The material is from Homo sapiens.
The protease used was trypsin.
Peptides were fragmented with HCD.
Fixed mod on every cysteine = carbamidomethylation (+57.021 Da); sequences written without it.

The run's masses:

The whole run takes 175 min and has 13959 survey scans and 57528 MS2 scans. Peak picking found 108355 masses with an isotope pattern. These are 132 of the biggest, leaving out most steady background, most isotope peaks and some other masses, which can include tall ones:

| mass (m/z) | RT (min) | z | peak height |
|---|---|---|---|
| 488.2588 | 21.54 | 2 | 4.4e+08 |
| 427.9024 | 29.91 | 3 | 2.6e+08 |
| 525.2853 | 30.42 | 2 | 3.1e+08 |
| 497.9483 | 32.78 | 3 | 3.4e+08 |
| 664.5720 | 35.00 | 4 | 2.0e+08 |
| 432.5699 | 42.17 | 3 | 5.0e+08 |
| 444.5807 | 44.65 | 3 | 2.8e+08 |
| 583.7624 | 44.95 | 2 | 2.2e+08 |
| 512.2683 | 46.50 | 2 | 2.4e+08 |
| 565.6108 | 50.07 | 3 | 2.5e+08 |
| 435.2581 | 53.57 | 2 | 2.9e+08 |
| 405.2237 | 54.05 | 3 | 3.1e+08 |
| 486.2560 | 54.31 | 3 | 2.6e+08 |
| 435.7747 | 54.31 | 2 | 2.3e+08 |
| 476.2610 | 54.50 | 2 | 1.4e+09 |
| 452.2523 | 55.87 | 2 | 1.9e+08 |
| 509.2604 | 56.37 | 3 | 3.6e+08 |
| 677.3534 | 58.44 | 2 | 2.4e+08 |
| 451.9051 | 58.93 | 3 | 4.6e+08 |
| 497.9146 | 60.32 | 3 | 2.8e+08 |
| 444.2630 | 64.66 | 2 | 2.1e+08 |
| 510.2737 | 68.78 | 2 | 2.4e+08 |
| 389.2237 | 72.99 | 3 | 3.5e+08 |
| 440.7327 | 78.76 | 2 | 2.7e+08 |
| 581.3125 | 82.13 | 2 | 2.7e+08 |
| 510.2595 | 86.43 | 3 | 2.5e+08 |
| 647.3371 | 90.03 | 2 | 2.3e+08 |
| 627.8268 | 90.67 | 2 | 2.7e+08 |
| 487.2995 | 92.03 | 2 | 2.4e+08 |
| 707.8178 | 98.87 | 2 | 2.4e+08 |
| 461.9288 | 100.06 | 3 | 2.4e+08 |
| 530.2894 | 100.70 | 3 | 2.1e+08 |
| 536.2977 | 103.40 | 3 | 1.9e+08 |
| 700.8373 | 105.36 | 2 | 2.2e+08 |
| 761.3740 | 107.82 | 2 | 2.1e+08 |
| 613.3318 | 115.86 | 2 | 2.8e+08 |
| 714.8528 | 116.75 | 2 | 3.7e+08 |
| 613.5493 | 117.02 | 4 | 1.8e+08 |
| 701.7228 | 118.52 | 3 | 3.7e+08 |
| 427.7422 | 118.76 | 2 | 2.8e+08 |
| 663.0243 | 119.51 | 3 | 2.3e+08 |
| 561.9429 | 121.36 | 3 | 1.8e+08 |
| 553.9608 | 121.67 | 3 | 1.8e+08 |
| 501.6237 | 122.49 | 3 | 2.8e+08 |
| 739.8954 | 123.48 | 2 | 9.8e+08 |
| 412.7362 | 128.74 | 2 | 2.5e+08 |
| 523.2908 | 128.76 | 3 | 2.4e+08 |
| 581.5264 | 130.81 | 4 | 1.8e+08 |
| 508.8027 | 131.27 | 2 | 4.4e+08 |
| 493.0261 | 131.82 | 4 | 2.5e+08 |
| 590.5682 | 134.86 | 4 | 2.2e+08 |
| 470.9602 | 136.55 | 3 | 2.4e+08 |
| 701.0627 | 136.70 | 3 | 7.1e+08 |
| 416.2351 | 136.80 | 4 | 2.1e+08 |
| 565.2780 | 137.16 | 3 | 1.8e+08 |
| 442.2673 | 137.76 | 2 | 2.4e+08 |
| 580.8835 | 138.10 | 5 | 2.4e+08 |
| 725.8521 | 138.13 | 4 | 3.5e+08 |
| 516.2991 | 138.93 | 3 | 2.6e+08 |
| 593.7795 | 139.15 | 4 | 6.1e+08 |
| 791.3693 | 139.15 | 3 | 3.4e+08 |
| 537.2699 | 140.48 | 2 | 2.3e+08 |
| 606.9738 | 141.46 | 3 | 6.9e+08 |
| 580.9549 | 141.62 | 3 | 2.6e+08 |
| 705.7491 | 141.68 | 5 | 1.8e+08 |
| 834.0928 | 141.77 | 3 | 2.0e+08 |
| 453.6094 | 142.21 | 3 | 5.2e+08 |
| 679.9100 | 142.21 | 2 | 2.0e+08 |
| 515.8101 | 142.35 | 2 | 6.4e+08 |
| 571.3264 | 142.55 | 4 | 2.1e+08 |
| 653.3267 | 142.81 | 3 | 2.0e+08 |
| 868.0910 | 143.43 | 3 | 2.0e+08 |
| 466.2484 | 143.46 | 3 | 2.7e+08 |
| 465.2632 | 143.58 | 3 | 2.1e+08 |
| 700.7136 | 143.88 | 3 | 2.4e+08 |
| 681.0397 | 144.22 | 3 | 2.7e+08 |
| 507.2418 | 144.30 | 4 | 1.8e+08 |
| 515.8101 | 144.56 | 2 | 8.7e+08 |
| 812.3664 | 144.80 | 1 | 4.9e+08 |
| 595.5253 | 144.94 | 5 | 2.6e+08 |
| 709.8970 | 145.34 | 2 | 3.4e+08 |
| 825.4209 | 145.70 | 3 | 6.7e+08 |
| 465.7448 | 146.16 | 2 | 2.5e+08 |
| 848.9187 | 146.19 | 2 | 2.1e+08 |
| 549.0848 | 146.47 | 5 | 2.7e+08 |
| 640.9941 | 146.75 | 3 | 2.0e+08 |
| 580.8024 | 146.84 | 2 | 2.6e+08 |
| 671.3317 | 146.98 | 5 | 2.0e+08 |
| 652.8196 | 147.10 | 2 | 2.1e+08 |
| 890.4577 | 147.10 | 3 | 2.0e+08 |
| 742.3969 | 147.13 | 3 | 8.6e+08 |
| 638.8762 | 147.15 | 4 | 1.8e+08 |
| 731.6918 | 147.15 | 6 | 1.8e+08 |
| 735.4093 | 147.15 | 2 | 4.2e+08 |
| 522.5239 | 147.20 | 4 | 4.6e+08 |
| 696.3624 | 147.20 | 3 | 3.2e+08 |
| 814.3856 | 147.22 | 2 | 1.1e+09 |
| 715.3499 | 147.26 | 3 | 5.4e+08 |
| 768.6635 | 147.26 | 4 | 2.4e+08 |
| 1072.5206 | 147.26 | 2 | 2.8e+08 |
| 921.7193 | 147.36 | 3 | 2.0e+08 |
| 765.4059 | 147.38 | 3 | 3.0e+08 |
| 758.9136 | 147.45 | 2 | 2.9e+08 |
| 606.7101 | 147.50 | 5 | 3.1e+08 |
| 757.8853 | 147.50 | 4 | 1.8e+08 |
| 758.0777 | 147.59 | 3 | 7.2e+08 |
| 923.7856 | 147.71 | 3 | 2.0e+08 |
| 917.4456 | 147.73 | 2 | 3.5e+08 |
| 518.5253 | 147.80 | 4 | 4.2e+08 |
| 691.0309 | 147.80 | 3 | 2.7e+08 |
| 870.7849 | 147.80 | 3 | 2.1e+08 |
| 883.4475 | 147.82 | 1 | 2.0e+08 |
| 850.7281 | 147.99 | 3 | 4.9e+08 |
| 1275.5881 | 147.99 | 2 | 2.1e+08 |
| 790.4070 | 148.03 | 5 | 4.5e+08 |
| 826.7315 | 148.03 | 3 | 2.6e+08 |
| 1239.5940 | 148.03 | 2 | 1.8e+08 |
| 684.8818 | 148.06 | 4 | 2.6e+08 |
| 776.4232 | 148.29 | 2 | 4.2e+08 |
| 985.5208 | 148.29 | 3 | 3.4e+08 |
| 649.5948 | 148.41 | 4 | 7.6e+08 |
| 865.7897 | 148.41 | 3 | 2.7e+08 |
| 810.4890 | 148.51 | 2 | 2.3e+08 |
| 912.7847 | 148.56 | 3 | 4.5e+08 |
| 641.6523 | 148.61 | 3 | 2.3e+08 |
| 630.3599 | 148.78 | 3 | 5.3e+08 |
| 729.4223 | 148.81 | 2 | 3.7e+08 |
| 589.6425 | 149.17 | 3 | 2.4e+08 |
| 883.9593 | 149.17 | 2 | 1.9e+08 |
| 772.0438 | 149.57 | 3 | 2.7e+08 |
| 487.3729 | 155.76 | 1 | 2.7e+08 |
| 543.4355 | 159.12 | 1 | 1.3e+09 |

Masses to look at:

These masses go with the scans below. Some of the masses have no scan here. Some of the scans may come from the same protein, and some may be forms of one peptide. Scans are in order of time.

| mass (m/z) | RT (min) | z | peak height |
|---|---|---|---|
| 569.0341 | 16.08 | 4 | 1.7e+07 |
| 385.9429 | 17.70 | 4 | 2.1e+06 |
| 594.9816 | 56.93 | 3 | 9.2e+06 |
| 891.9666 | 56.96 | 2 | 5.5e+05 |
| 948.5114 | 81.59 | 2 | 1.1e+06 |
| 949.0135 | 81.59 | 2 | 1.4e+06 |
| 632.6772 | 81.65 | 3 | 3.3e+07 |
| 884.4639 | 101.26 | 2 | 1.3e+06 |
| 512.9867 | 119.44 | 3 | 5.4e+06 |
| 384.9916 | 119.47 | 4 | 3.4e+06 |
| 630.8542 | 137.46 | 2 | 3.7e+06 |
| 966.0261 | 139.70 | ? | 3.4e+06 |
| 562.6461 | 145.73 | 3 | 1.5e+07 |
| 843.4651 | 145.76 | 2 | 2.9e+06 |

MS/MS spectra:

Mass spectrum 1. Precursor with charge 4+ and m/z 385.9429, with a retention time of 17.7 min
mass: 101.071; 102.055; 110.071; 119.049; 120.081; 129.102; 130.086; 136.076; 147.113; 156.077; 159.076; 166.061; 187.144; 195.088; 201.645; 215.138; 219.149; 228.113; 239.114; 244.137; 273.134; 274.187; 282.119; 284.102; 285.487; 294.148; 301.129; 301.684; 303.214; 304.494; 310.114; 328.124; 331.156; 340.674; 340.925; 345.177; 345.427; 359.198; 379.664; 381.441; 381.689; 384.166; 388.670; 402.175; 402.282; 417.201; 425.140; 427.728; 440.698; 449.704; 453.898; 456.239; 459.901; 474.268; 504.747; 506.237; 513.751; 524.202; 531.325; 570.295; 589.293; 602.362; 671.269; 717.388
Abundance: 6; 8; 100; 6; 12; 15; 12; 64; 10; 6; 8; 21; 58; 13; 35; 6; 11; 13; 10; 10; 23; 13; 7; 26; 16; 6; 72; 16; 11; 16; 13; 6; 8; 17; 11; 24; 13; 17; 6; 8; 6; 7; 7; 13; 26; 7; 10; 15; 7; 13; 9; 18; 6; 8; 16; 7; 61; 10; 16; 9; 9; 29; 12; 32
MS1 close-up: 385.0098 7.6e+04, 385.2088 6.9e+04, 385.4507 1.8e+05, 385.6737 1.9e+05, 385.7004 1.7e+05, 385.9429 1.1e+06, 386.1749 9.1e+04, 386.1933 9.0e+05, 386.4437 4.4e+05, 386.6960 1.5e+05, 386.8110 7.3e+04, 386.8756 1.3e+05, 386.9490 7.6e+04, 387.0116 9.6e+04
Annotation: -
Possible sequences: no reliable match

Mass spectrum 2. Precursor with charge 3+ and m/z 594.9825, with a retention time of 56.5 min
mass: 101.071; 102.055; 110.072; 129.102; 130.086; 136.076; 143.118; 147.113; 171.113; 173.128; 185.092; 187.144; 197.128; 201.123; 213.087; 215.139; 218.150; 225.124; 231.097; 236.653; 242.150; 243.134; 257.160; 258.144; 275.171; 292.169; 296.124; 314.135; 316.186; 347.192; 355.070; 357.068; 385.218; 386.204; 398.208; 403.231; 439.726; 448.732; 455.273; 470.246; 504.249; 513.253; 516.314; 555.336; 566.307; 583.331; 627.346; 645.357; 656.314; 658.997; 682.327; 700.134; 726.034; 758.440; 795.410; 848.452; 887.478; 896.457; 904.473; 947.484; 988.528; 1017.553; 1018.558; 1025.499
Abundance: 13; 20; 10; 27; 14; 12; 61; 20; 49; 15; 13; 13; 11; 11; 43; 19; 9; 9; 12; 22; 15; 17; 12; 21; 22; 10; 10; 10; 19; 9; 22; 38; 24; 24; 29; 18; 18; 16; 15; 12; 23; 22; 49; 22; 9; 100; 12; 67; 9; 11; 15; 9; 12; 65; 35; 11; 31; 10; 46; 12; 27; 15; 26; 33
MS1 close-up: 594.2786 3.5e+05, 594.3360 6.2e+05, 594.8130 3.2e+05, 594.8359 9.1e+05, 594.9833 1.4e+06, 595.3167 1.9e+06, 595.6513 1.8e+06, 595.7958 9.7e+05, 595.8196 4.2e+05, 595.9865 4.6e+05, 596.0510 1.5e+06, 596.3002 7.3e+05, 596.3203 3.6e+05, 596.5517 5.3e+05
Annotation: 147.113 -> y1 +K; 275.171 -> y2 +Q; 403.231 -> y3 +Q; 516.314 -> y4 +I; 645.357 -> y5 +E; 758.440 -> y6 +L; 887.478 -> y7 +E; 988.528 -> y8 +T; 171.113 -> b2 +LG; 455.273 -> b4 +RQ; 583.331 -> b5 +Q; 292.169 -> b5++; 795.410 -> b7 +PD; 398.208 -> b7++; 896.457 -> b8 +T; 448.732 -> b8++; 1025.499 -> b9 +E; 513.253 -> b9++; 129.102 -> y1-H2O; 130.086 -> y1-NH3; 257.160 -> y2-H2O; 258.144 -> y2-NH3; 385.218 -> y3-H2O; 386.204 -> y3-NH3; 627.346 -> y5-H2O; 566.307 -> b5-NH3; 439.726 -> b8-H2O++; 504.249 -> b9-H2O++; 143.118 -> a2; 555.336 -> a5; 185.092 -> int PD-CO; 213.087 -> int PD; 215.139 -> int EL-CO; 225.124 -> int EL-H2O; 231.097 -> int TE; 242.150 -> int IQ; 243.134 -> int EL; 296.124 -> int PDT-H2O; 314.135 -> int PDT; 470.246 -> int GRQQ; 101.071 -> immonium Q; 102.055 -> immonium E
Possible sequences:
#1 LGRQQPDTELEIQQK: 0.99
Source protein: Isoleucine--tRNA ligase, mitochondrial (IARS2, Q9NSE4)

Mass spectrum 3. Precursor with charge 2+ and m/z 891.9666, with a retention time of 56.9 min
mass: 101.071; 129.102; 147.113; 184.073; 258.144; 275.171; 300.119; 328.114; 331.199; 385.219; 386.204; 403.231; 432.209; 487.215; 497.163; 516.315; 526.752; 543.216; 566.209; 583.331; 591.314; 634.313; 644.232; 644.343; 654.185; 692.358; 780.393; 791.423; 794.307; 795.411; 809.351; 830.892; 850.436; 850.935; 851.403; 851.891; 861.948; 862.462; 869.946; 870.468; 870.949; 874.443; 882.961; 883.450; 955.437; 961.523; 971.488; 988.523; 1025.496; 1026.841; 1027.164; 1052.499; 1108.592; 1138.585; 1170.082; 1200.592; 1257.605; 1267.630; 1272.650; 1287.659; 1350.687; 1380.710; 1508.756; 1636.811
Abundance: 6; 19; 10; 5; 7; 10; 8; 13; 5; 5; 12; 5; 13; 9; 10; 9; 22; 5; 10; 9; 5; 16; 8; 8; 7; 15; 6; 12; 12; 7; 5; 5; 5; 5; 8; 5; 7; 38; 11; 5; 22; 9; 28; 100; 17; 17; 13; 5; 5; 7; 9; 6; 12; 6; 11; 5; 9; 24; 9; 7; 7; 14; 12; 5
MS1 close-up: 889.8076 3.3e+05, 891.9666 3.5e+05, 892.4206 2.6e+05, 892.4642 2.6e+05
Same neutral mass as scan 2, in a different charge state and at about the same time. Recurring here: that scan's b5, b7, b9, y1, y2, y3, y4 and y8.
Annotation: 147.113 -> y1 +K; 275.171 -> y2 +Q; 403.231 -> y3 +Q; 516.315 -> y4 +I; 988.523 -> y8; 1200.592 -> y10 +PD; 583.331 -> b5; 795.411 -> b7 +PD; 1025.496 -> b9 +TE; 1138.585 -> b10 +L; 1267.630 -> b11 +E; 634.313 -> b11++; 1380.710 -> b12 +I; 1508.756 -> b13 +Q; 1636.811 -> b14 +Q; 129.102 -> y1-H2O; 258.144 -> y2-NH3; 385.219 -> y3-H2O; 386.204 -> y3-NH3; 870.468 -> y7-NH3; 971.488 -> y8-NH3; 882.961 -> precursor-H2O++; 883.450 -> precursor-NH3++; 101.071 -> immonium Q
Possible sequences:
#1 LGRQQPDTELEIQQK: 0.99
Source protein: Isoleucine--tRNA ligase, mitochondrial (IARS2, Q9NSE4)

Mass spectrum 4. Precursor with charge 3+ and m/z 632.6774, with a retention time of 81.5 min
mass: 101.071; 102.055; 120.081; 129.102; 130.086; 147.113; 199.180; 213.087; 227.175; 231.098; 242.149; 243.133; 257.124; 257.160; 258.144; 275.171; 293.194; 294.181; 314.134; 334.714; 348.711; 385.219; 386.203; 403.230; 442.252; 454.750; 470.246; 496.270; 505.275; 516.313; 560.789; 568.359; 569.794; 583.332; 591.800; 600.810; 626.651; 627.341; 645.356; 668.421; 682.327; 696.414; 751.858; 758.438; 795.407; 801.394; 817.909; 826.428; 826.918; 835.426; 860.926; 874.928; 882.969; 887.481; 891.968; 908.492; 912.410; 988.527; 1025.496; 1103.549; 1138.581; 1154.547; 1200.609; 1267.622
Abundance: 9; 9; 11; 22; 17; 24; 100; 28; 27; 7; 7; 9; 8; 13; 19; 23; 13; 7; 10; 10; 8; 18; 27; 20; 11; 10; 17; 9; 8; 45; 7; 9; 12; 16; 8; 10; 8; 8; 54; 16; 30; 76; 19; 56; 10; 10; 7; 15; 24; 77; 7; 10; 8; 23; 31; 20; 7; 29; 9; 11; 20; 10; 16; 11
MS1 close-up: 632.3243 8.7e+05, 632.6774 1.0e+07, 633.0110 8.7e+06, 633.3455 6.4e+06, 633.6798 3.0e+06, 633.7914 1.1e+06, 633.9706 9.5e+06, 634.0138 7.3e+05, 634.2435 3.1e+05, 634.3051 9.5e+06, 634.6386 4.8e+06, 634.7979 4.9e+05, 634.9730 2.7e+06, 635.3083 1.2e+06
Against scan 2, the neutral mass is about 113.08 Da heavier. Shared peaks include that scan's y1, y2, y3, y4, y5, y6, y7 and y8. Moved by the same mass, divided by the ion's charge: scan 2's b4 to 568.359 (b5 here), b5 to 696.414 (b6 here), b5++ to 348.711 (b6++ here), b7 to 908.492 (b8 here), b7++ to 454.750 (b8++ here).
Annotation: 147.113 -> y1 +K; 275.171 -> y2 +Q; 403.230 -> y3 +Q; 516.313 -> y4 +I; 645.356 -> y5 +E; 758.438 -> y6 +L; 887.481 -> y7 +E; 988.527 -> y8 +T; 1103.549 -> y9 +D; 1200.609 -> y10 +P; 600.810 -> y10++; 835.426 -> y14++; 891.968 -> y15++ +L; 227.175 -> b2 +LL; 568.359 -> b5 +GRQ; 696.414 -> b6 +Q; 348.711 -> b6++; 908.492 -> b8 +PD; 454.750 -> b8++; 505.275 -> b9++ +T; 1138.581 -> b10 +E; 569.794 -> b10++; 129.102 -> y1-H2O; 130.086 -> y1-NH3; 257.160 -> y2-H2O; 258.144 -> y2-NH3; 385.219 -> y3-H2O; 386.203 -> y3-NH3; 627.341 -> y5-H2O; 591.800 -> y10-H2O++; 826.428 -> y14-H2O++; 826.918 -> y14-NH3++; 882.969 -> y15-H2O++; 496.270 -> b9-H2O++; 560.789 -> b10-H2O++; 199.180 -> a2; 668.421 -> a6; 213.087 -> int PD; 231.098 -> int TE; 242.149 -> int IQ; 243.133 -> int EL; 257.124 -> int QQ; 314.134 -> int PDT; 470.246 -> int GRQQ; 101.071 -> immonium Q; 102.055 -> immonium E
Possible sequences:
#1 LLGRQQPDTELEIQQK: 0.99
Source protein: Isoleucine--tRNA ligase, mitochondrial (IARS2, Q9NSE4)

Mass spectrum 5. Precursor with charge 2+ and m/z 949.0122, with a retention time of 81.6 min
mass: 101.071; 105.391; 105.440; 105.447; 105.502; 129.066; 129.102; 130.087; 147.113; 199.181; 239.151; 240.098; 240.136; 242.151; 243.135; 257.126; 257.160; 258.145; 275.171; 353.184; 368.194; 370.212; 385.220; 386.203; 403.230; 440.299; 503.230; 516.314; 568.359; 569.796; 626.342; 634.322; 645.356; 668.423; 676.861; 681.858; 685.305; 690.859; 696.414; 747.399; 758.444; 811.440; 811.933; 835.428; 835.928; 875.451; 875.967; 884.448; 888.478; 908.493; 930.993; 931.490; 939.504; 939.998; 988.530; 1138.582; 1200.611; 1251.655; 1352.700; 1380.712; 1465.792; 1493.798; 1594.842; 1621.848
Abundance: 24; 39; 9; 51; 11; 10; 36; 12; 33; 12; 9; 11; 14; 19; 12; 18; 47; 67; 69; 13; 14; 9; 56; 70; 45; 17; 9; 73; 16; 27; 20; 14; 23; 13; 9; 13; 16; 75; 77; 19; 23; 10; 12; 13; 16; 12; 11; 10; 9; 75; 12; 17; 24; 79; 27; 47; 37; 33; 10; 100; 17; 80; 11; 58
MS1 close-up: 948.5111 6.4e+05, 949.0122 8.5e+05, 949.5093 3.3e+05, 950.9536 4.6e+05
Annotation: 147.113 -> y1 +K; 275.171 -> y2 +Q; 403.230 -> y3 +Q; 516.314 -> y4 +I; 645.356 -> y5 +E; 758.444 -> y6 +L; 988.530 -> y8 +TE; 1200.611 -> y10 +PD; 835.428 -> y14++; 440.299 -> b4; 568.359 -> b5 +Q; 696.414 -> b6 +Q; 908.493 -> b8 +PD; 1138.582 -> b10 +TE; 569.796 -> b10++; 626.342 -> b11++ +L; 1380.712 -> b12 +E; 690.859 -> b12++; 1493.798 -> b13 +I; 747.399 -> b13++; 1621.848 -> b14 +Q; 875.451 -> b15++ +Q; 129.102 -> y1-H2O; 130.087 -> y1-NH3; 257.160 -> y2-H2O; 258.145 -> y2-NH3; 385.220 -> y3-H2O; 386.203 -> y3-NH3; 681.858 -> b12-H2O++; 199.181 -> a2; 668.423 -> a6; 1465.792 -> a13; 939.504 -> precursor-H2O++; 939.998 -> precursor-NH3++; 242.151 -> int IQ; 243.135 -> int EL; 257.126 -> int QQ; 685.305 -> int PDTELE; 101.071 -> immonium Q; 835.928 -> y14++ isotope
Possible sequences:
#1 LLGRQQPDTELEIQQK isolated at M+1: 0.99
Source protein: Isoleucine--tRNA ligase, mitochondrial (IARS2, Q9NSE4)

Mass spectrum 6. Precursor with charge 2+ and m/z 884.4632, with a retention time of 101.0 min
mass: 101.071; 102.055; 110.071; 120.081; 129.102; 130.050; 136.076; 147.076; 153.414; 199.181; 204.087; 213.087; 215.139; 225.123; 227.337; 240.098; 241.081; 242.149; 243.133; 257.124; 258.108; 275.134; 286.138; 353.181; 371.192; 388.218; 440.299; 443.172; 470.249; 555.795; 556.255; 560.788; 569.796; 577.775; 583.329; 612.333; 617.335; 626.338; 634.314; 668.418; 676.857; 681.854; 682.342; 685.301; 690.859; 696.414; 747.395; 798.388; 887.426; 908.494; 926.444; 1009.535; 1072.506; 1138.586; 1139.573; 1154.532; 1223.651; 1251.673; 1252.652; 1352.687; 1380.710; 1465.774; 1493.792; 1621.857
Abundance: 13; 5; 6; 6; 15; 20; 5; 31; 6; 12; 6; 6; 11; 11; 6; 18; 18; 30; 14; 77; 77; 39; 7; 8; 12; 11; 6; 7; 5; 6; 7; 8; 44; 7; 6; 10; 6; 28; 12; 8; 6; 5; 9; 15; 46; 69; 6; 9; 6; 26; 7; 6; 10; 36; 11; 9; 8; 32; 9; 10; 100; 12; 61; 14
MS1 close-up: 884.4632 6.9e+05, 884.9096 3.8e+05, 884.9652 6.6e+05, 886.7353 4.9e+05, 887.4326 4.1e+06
Relative to scan 4, the neutral mass is about 128.10 Da lighter. The peaks in common include scan 4's b6, b8, b10 and b10++. Shifted by that mass: scan 4's y2 to 147.076 (y1 here), y3 to 275.134 (y2 here), y4 to 388.218 (y3 here), y10 to 1072.506 (y9 here).
Annotation: 147.076 -> y1 +Q; 275.134 -> y2 +Q; 388.218 -> y3 +I; 1072.506 -> y9; 440.299 -> b4; 696.414 -> b6 +QQ; 908.494 -> b8 +PD; 1009.535 -> b9 +T; 1138.586 -> b10 +E; 569.796 -> b10++; 1251.673 -> b11 +L; 626.338 -> b11++; 1380.710 -> b12 +E; 690.859 -> b12++; 1493.792 -> b13 +I; 747.395 -> b13++; 1621.857 -> b14 +Q; 130.050 -> y1-NH3; 257.124 -> y2-H2O; 258.108 -> y2-NH3; 371.192 -> y3-NH3; 612.333 -> y5-H2O; 560.788 -> b10-H2O++; 617.335 -> b11-H2O++; 681.854 -> b12-H2O++; 682.342 -> b12-NH3++; 199.181 -> a2; 668.418 -> a6; 213.087 -> int PD; 215.139 -> int EL-CO; 225.123 -> int EL-H2O; 242.149 -> int IQ; 243.133 -> int EL; 470.249 -> int GRQQ; 685.301 -> int PDTELE; 101.071 -> immonium Q; 102.055 -> immonium E
Possible sequences:
#1 LLGRQQPDTELEIQQ: 0.99
Source protein: Isoleucine--tRNA ligase, mitochondrial (IARS2, Q9NSE4)

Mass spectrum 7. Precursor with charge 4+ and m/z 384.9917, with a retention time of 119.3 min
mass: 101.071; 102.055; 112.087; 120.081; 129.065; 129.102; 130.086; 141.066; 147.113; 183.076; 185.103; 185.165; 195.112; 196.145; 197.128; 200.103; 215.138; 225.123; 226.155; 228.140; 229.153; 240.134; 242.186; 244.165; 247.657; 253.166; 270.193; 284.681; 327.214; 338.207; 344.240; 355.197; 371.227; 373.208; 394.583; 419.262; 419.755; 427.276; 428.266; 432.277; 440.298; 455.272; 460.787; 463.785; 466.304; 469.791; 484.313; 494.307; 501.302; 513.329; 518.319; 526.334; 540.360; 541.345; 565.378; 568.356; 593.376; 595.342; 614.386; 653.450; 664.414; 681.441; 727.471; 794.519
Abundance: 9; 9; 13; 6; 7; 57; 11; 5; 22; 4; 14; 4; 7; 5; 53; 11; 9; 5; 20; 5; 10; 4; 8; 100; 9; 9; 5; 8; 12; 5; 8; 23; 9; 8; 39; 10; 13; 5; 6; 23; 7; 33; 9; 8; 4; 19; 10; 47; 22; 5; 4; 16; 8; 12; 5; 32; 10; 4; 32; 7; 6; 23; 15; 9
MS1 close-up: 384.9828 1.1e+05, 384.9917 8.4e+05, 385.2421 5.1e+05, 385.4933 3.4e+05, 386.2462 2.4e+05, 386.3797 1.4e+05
Annotation: 147.113 -> y1 +K; 244.165 -> y2 +P; 373.208 -> y3 +E; 501.302 -> y4 +K; 614.386 -> y5 +L; 727.471 -> y6 +I; 428.266 -> y7++ +Q; 463.785 -> y8++ +A; 394.583 -> y10+++ +RV; 432.277 -> y11+++ +L; 129.102 -> y1-H2O; 130.086 -> y1-NH3; 226.155 -> y2-H2O; 355.197 -> y3-H2O; 419.262 -> y7-H2O++; 419.755 -> y7-NH3++; 455.272 -> y8-NH3++; 225.123 -> b2-H2O; 338.207 -> b3-H2O; 494.307 -> b4-H2O; 247.657 -> b4-H2O++; 593.376 -> b5-H2O; 664.414 -> b6-H2O; 102.055 -> a1; 215.138 -> a2; 200.103 -> int AQ; 242.186 -> int LK; 270.193 -> int LR; 327.214 -> int RVA; 371.227 -> int LKE; 440.298 -> int LRVA; 484.313 -> int ILKE; 101.071 -> immonium Q; 112.087 -> immonium R-NH3
Possible sequences:
#1 ELLRVAQILKEPK: 0.99
Source protein: ATP synthase peripheral stalk subunit OSCP, mitochondrial (ATP5PO, P48047)

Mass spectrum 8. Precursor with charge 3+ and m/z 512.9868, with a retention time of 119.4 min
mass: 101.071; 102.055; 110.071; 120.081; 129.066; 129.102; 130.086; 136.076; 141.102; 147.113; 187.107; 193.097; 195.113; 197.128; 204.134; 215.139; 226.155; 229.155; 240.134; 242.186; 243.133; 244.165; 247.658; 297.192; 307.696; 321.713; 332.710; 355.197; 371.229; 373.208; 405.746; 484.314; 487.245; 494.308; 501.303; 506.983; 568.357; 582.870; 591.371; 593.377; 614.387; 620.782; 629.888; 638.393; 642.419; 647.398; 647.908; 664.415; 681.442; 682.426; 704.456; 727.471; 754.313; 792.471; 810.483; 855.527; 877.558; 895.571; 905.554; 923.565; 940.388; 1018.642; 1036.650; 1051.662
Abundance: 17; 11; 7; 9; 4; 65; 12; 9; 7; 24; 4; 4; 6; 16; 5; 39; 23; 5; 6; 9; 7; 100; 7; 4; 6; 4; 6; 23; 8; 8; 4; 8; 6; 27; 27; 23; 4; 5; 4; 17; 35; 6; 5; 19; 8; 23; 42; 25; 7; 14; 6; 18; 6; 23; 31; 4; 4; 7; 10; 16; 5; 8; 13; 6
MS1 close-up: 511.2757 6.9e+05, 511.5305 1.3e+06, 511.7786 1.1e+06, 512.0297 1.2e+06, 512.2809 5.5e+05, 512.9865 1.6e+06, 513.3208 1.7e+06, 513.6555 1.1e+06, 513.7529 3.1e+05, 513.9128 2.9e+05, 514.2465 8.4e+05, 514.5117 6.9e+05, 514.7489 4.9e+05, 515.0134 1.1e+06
The same neutral mass as scan 7, in a different charge state and at about the same time. Recurring here: scan 7's y1, y2, y3, y4, y5 and y6.
Annotation: 147.113 -> y1 +K; 244.165 -> y2 +P; 373.208 -> y3 +E; 187.107 -> y3++; 501.303 -> y4 +K; 614.387 -> y5 +L; 307.696 -> y5++; 727.471 -> y6 +I; 855.527 -> y7 +Q; 591.371 -> y10++ +RVA; 647.908 -> y11++ +L; 704.456 -> y12++ +L; 243.133 -> b2 +EL; 682.426 -> b6; 810.483 -> b7 +Q; 405.746 -> b7++; 923.565 -> b8 +I; 1036.650 -> b9 +L; 647.398 -> b11++ +KE; 129.102 -> y1-H2O; 130.086 -> y1-NH3; 226.155 -> y2-H2O; 355.197 -> y3-H2O; 494.308 -> b4-H2O; 247.658 -> b4-H2O++; 593.377 -> b5-H2O; 297.192 -> b5-H2O++; 664.415 -> b6-H2O; 332.710 -> b6-H2O++; 792.471 -> b7-H2O; 905.554 -> b8-H2O; 1018.642 -> b9-H2O; 638.393 -> b11-H2O++; 102.055 -> a1; 215.139 -> a2; 895.571 -> a8; 506.983 -> precursor-H2O+++; 242.186 -> int LK; 371.229 -> int LKE; 484.314 -> int ILKE; 101.071 -> immonium Q
Possible sequences:
#1 ELLRVAQILKEPK: 0.99
Source protein: ATP synthase peripheral stalk subunit OSCP, mitochondrial (ATP5PO, P48047)

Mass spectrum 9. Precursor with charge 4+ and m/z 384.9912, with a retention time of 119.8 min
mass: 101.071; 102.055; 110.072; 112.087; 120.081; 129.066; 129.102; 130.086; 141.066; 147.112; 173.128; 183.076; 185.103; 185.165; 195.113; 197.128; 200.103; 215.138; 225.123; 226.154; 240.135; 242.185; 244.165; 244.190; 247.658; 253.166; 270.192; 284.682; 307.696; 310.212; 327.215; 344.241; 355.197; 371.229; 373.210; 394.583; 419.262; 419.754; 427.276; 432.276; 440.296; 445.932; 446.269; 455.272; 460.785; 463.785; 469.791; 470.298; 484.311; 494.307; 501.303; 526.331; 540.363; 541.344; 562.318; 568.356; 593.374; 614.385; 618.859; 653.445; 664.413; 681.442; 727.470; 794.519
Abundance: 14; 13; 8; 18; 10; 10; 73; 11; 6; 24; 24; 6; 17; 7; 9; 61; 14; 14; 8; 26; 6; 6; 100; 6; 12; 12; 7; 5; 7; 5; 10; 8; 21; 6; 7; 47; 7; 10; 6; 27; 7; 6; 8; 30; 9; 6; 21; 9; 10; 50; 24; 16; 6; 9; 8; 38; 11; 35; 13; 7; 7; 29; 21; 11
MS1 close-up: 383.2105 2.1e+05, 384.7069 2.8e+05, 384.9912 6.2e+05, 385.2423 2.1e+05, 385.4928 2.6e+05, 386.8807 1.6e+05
Same precursor as scan 7. Shared peaks include scan 7's y2, y3, y4, y5, y6, y8++, y10+++ and y11+++.
Annotation: 147.112 -> y1 +K; 244.165 -> y2 +P; 373.210 -> y3 +E; 501.303 -> y4 +K; 614.385 -> y5 +L; 307.696 -> y5++; 727.470 -> y6 +I; 463.785 -> y8++ +AQ; 394.583 -> y10+++ +RV; 432.276 -> y11+++ +L; 129.102 -> y1-H2O; 130.086 -> y1-NH3; 226.154 -> y2-H2O; 355.197 -> y3-H2O; 419.262 -> y7-H2O++; 419.754 -> y7-NH3++; 455.272 -> y8-NH3++; 225.123 -> b2-H2O; 494.307 -> b4-H2O; 247.658 -> b4-H2O++; 593.374 -> b5-H2O; 664.413 -> b6-H2O; 102.055 -> a1; 215.138 -> a2; 200.103 -> int AQ; 242.185 -> int LK; 270.192 -> int LR; 327.215 -> int RVA; 371.229 -> int LKE; 440.296 -> int LRVA; 484.311 -> int ILKE; 101.071 -> immonium Q; 112.087 -> immonium R-NH3
Possible sequences:
#1 ELLRVAQILKEPK: 0.99
Source protein: ATP synthase peripheral stalk subunit OSCP, mitochondrial (ATP5PO, P48047)

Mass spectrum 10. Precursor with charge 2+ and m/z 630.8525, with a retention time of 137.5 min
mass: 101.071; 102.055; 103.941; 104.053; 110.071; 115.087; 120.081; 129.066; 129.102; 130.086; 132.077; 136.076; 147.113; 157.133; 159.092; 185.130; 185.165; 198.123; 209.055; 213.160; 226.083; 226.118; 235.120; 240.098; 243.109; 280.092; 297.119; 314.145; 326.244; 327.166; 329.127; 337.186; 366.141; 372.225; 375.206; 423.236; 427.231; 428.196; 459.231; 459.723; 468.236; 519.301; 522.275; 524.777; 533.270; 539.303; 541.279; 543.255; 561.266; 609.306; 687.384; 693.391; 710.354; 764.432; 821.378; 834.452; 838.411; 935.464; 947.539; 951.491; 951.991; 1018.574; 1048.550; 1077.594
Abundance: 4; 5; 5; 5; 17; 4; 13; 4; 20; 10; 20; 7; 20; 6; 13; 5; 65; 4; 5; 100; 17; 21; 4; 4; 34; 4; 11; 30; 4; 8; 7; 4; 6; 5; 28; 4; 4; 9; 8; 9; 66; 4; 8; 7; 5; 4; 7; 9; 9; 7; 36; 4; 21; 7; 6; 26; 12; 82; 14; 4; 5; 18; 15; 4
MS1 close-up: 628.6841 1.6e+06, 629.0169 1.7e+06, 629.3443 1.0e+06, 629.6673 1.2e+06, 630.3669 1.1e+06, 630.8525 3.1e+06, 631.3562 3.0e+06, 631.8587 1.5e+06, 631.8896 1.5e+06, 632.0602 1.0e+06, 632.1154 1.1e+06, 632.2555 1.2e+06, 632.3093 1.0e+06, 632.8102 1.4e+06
Annotation: 147.113 -> y1 +K; 375.206 -> y3 +PM; 522.275 -> y4 +F; 609.306 -> y5 +S; 710.354 -> y6 +T; 838.411 -> y7 +Q; 935.464 -> y8 +P; 468.236 -> y8++; 1048.550 -> y9 +L; 524.777 -> y9++; 213.160 -> b2 +VL; 326.244 -> b3 +L; 129.102 -> y1-H2O; 130.086 -> y1-NH3; 821.378 -> y7-NH3; 459.231 -> y8-H2O++; 459.723 -> y8-NH3++; 185.165 -> a2; 198.123 -> int PQ-CO; 226.118 -> int PQ; 327.166 -> int PQT; 561.266 -> int PQTSF; 101.071 -> immonium Q; 104.053 -> immonium M; 120.081 -> immonium F
Possible sequences:
#1 VLLPQTSFPMK: 0.99
Source protein: Isoleucine--tRNA ligase, mitochondrial (IARS2, Q9NSE4)

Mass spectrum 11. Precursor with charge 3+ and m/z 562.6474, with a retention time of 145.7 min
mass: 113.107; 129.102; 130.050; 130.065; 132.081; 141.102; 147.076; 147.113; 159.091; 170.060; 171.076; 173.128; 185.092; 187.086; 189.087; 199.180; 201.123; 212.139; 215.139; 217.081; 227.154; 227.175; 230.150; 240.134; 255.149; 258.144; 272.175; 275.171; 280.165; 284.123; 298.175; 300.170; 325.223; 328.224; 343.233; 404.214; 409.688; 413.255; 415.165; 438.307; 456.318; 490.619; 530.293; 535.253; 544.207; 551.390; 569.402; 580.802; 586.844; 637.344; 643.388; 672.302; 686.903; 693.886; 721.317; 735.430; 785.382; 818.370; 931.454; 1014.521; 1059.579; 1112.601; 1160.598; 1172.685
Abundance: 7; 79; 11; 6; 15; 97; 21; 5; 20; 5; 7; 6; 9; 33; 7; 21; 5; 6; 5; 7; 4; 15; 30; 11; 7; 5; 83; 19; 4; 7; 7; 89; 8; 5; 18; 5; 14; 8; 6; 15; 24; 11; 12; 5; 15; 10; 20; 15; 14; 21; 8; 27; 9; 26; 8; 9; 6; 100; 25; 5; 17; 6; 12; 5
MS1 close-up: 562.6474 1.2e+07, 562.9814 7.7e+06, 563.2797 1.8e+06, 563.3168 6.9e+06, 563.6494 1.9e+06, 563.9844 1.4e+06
Annotation: 147.113 -> y1 +K; 1172.685 -> y11; 586.844 -> y11++; 643.388 -> y12++ +I; 686.903 -> y13++ +S; 735.430 -> y14++ +P; 490.619 -> y14+++; 217.081 -> b2 +TD; 129.102 -> y1-H2O; 258.144 -> y2-H2O; 189.087 -> a2
Possible sequences:
#1 TDPSILGGMIVRIGEK: 0.90
Source protein: ATP synthase peripheral stalk subunit OSCP, mitochondrial (ATP5PO, P48047)

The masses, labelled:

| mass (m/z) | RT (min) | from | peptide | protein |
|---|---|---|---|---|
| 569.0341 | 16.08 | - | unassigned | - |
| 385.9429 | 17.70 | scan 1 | unassigned | - |
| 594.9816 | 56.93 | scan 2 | LGRQQPDTELEIQQK | IARS2 |
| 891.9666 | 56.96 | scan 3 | LGRQQPDTELEIQQK | IARS2 |
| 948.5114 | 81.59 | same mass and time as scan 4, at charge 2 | LLGRQQPDTELEIQQK | IARS2 |
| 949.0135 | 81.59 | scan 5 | LLGRQQPDTELEIQQK isolated at M+1 | IARS2 |
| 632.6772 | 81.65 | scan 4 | LLGRQQPDTELEIQQK | IARS2 |
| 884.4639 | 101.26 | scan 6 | LLGRQQPDTELEIQQ | IARS2 |
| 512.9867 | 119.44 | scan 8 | ELLRVAQILKEPK | ATP5PO |
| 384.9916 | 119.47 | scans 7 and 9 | ELLRVAQILKEPK | ATP5PO |
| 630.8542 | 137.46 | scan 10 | VLLPQTSFPMK | IARS2 |
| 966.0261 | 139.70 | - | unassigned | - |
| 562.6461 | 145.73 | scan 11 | TDPSILGGMIVRIGEK | ATP5PO |
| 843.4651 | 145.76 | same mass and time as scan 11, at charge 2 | TDPSILGGMIVRIGEK | ATP5PO |

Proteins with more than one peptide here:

- Scans 2, 3, 4, 5, 6 and 10: 4 peptides of Isoleucine--tRNA ligase, mitochondrial (IARS2, Q9NSE4). These scans cover residues 64-90 of its 1012 residues.
- Scans 7, 8, 9 and 11: 2 peptides of ATP synthase peripheral stalk subunit OSCP, mitochondrial (ATP5PO, P48047). These scans cover residues 61-73 and 177-192 of its 213 residues.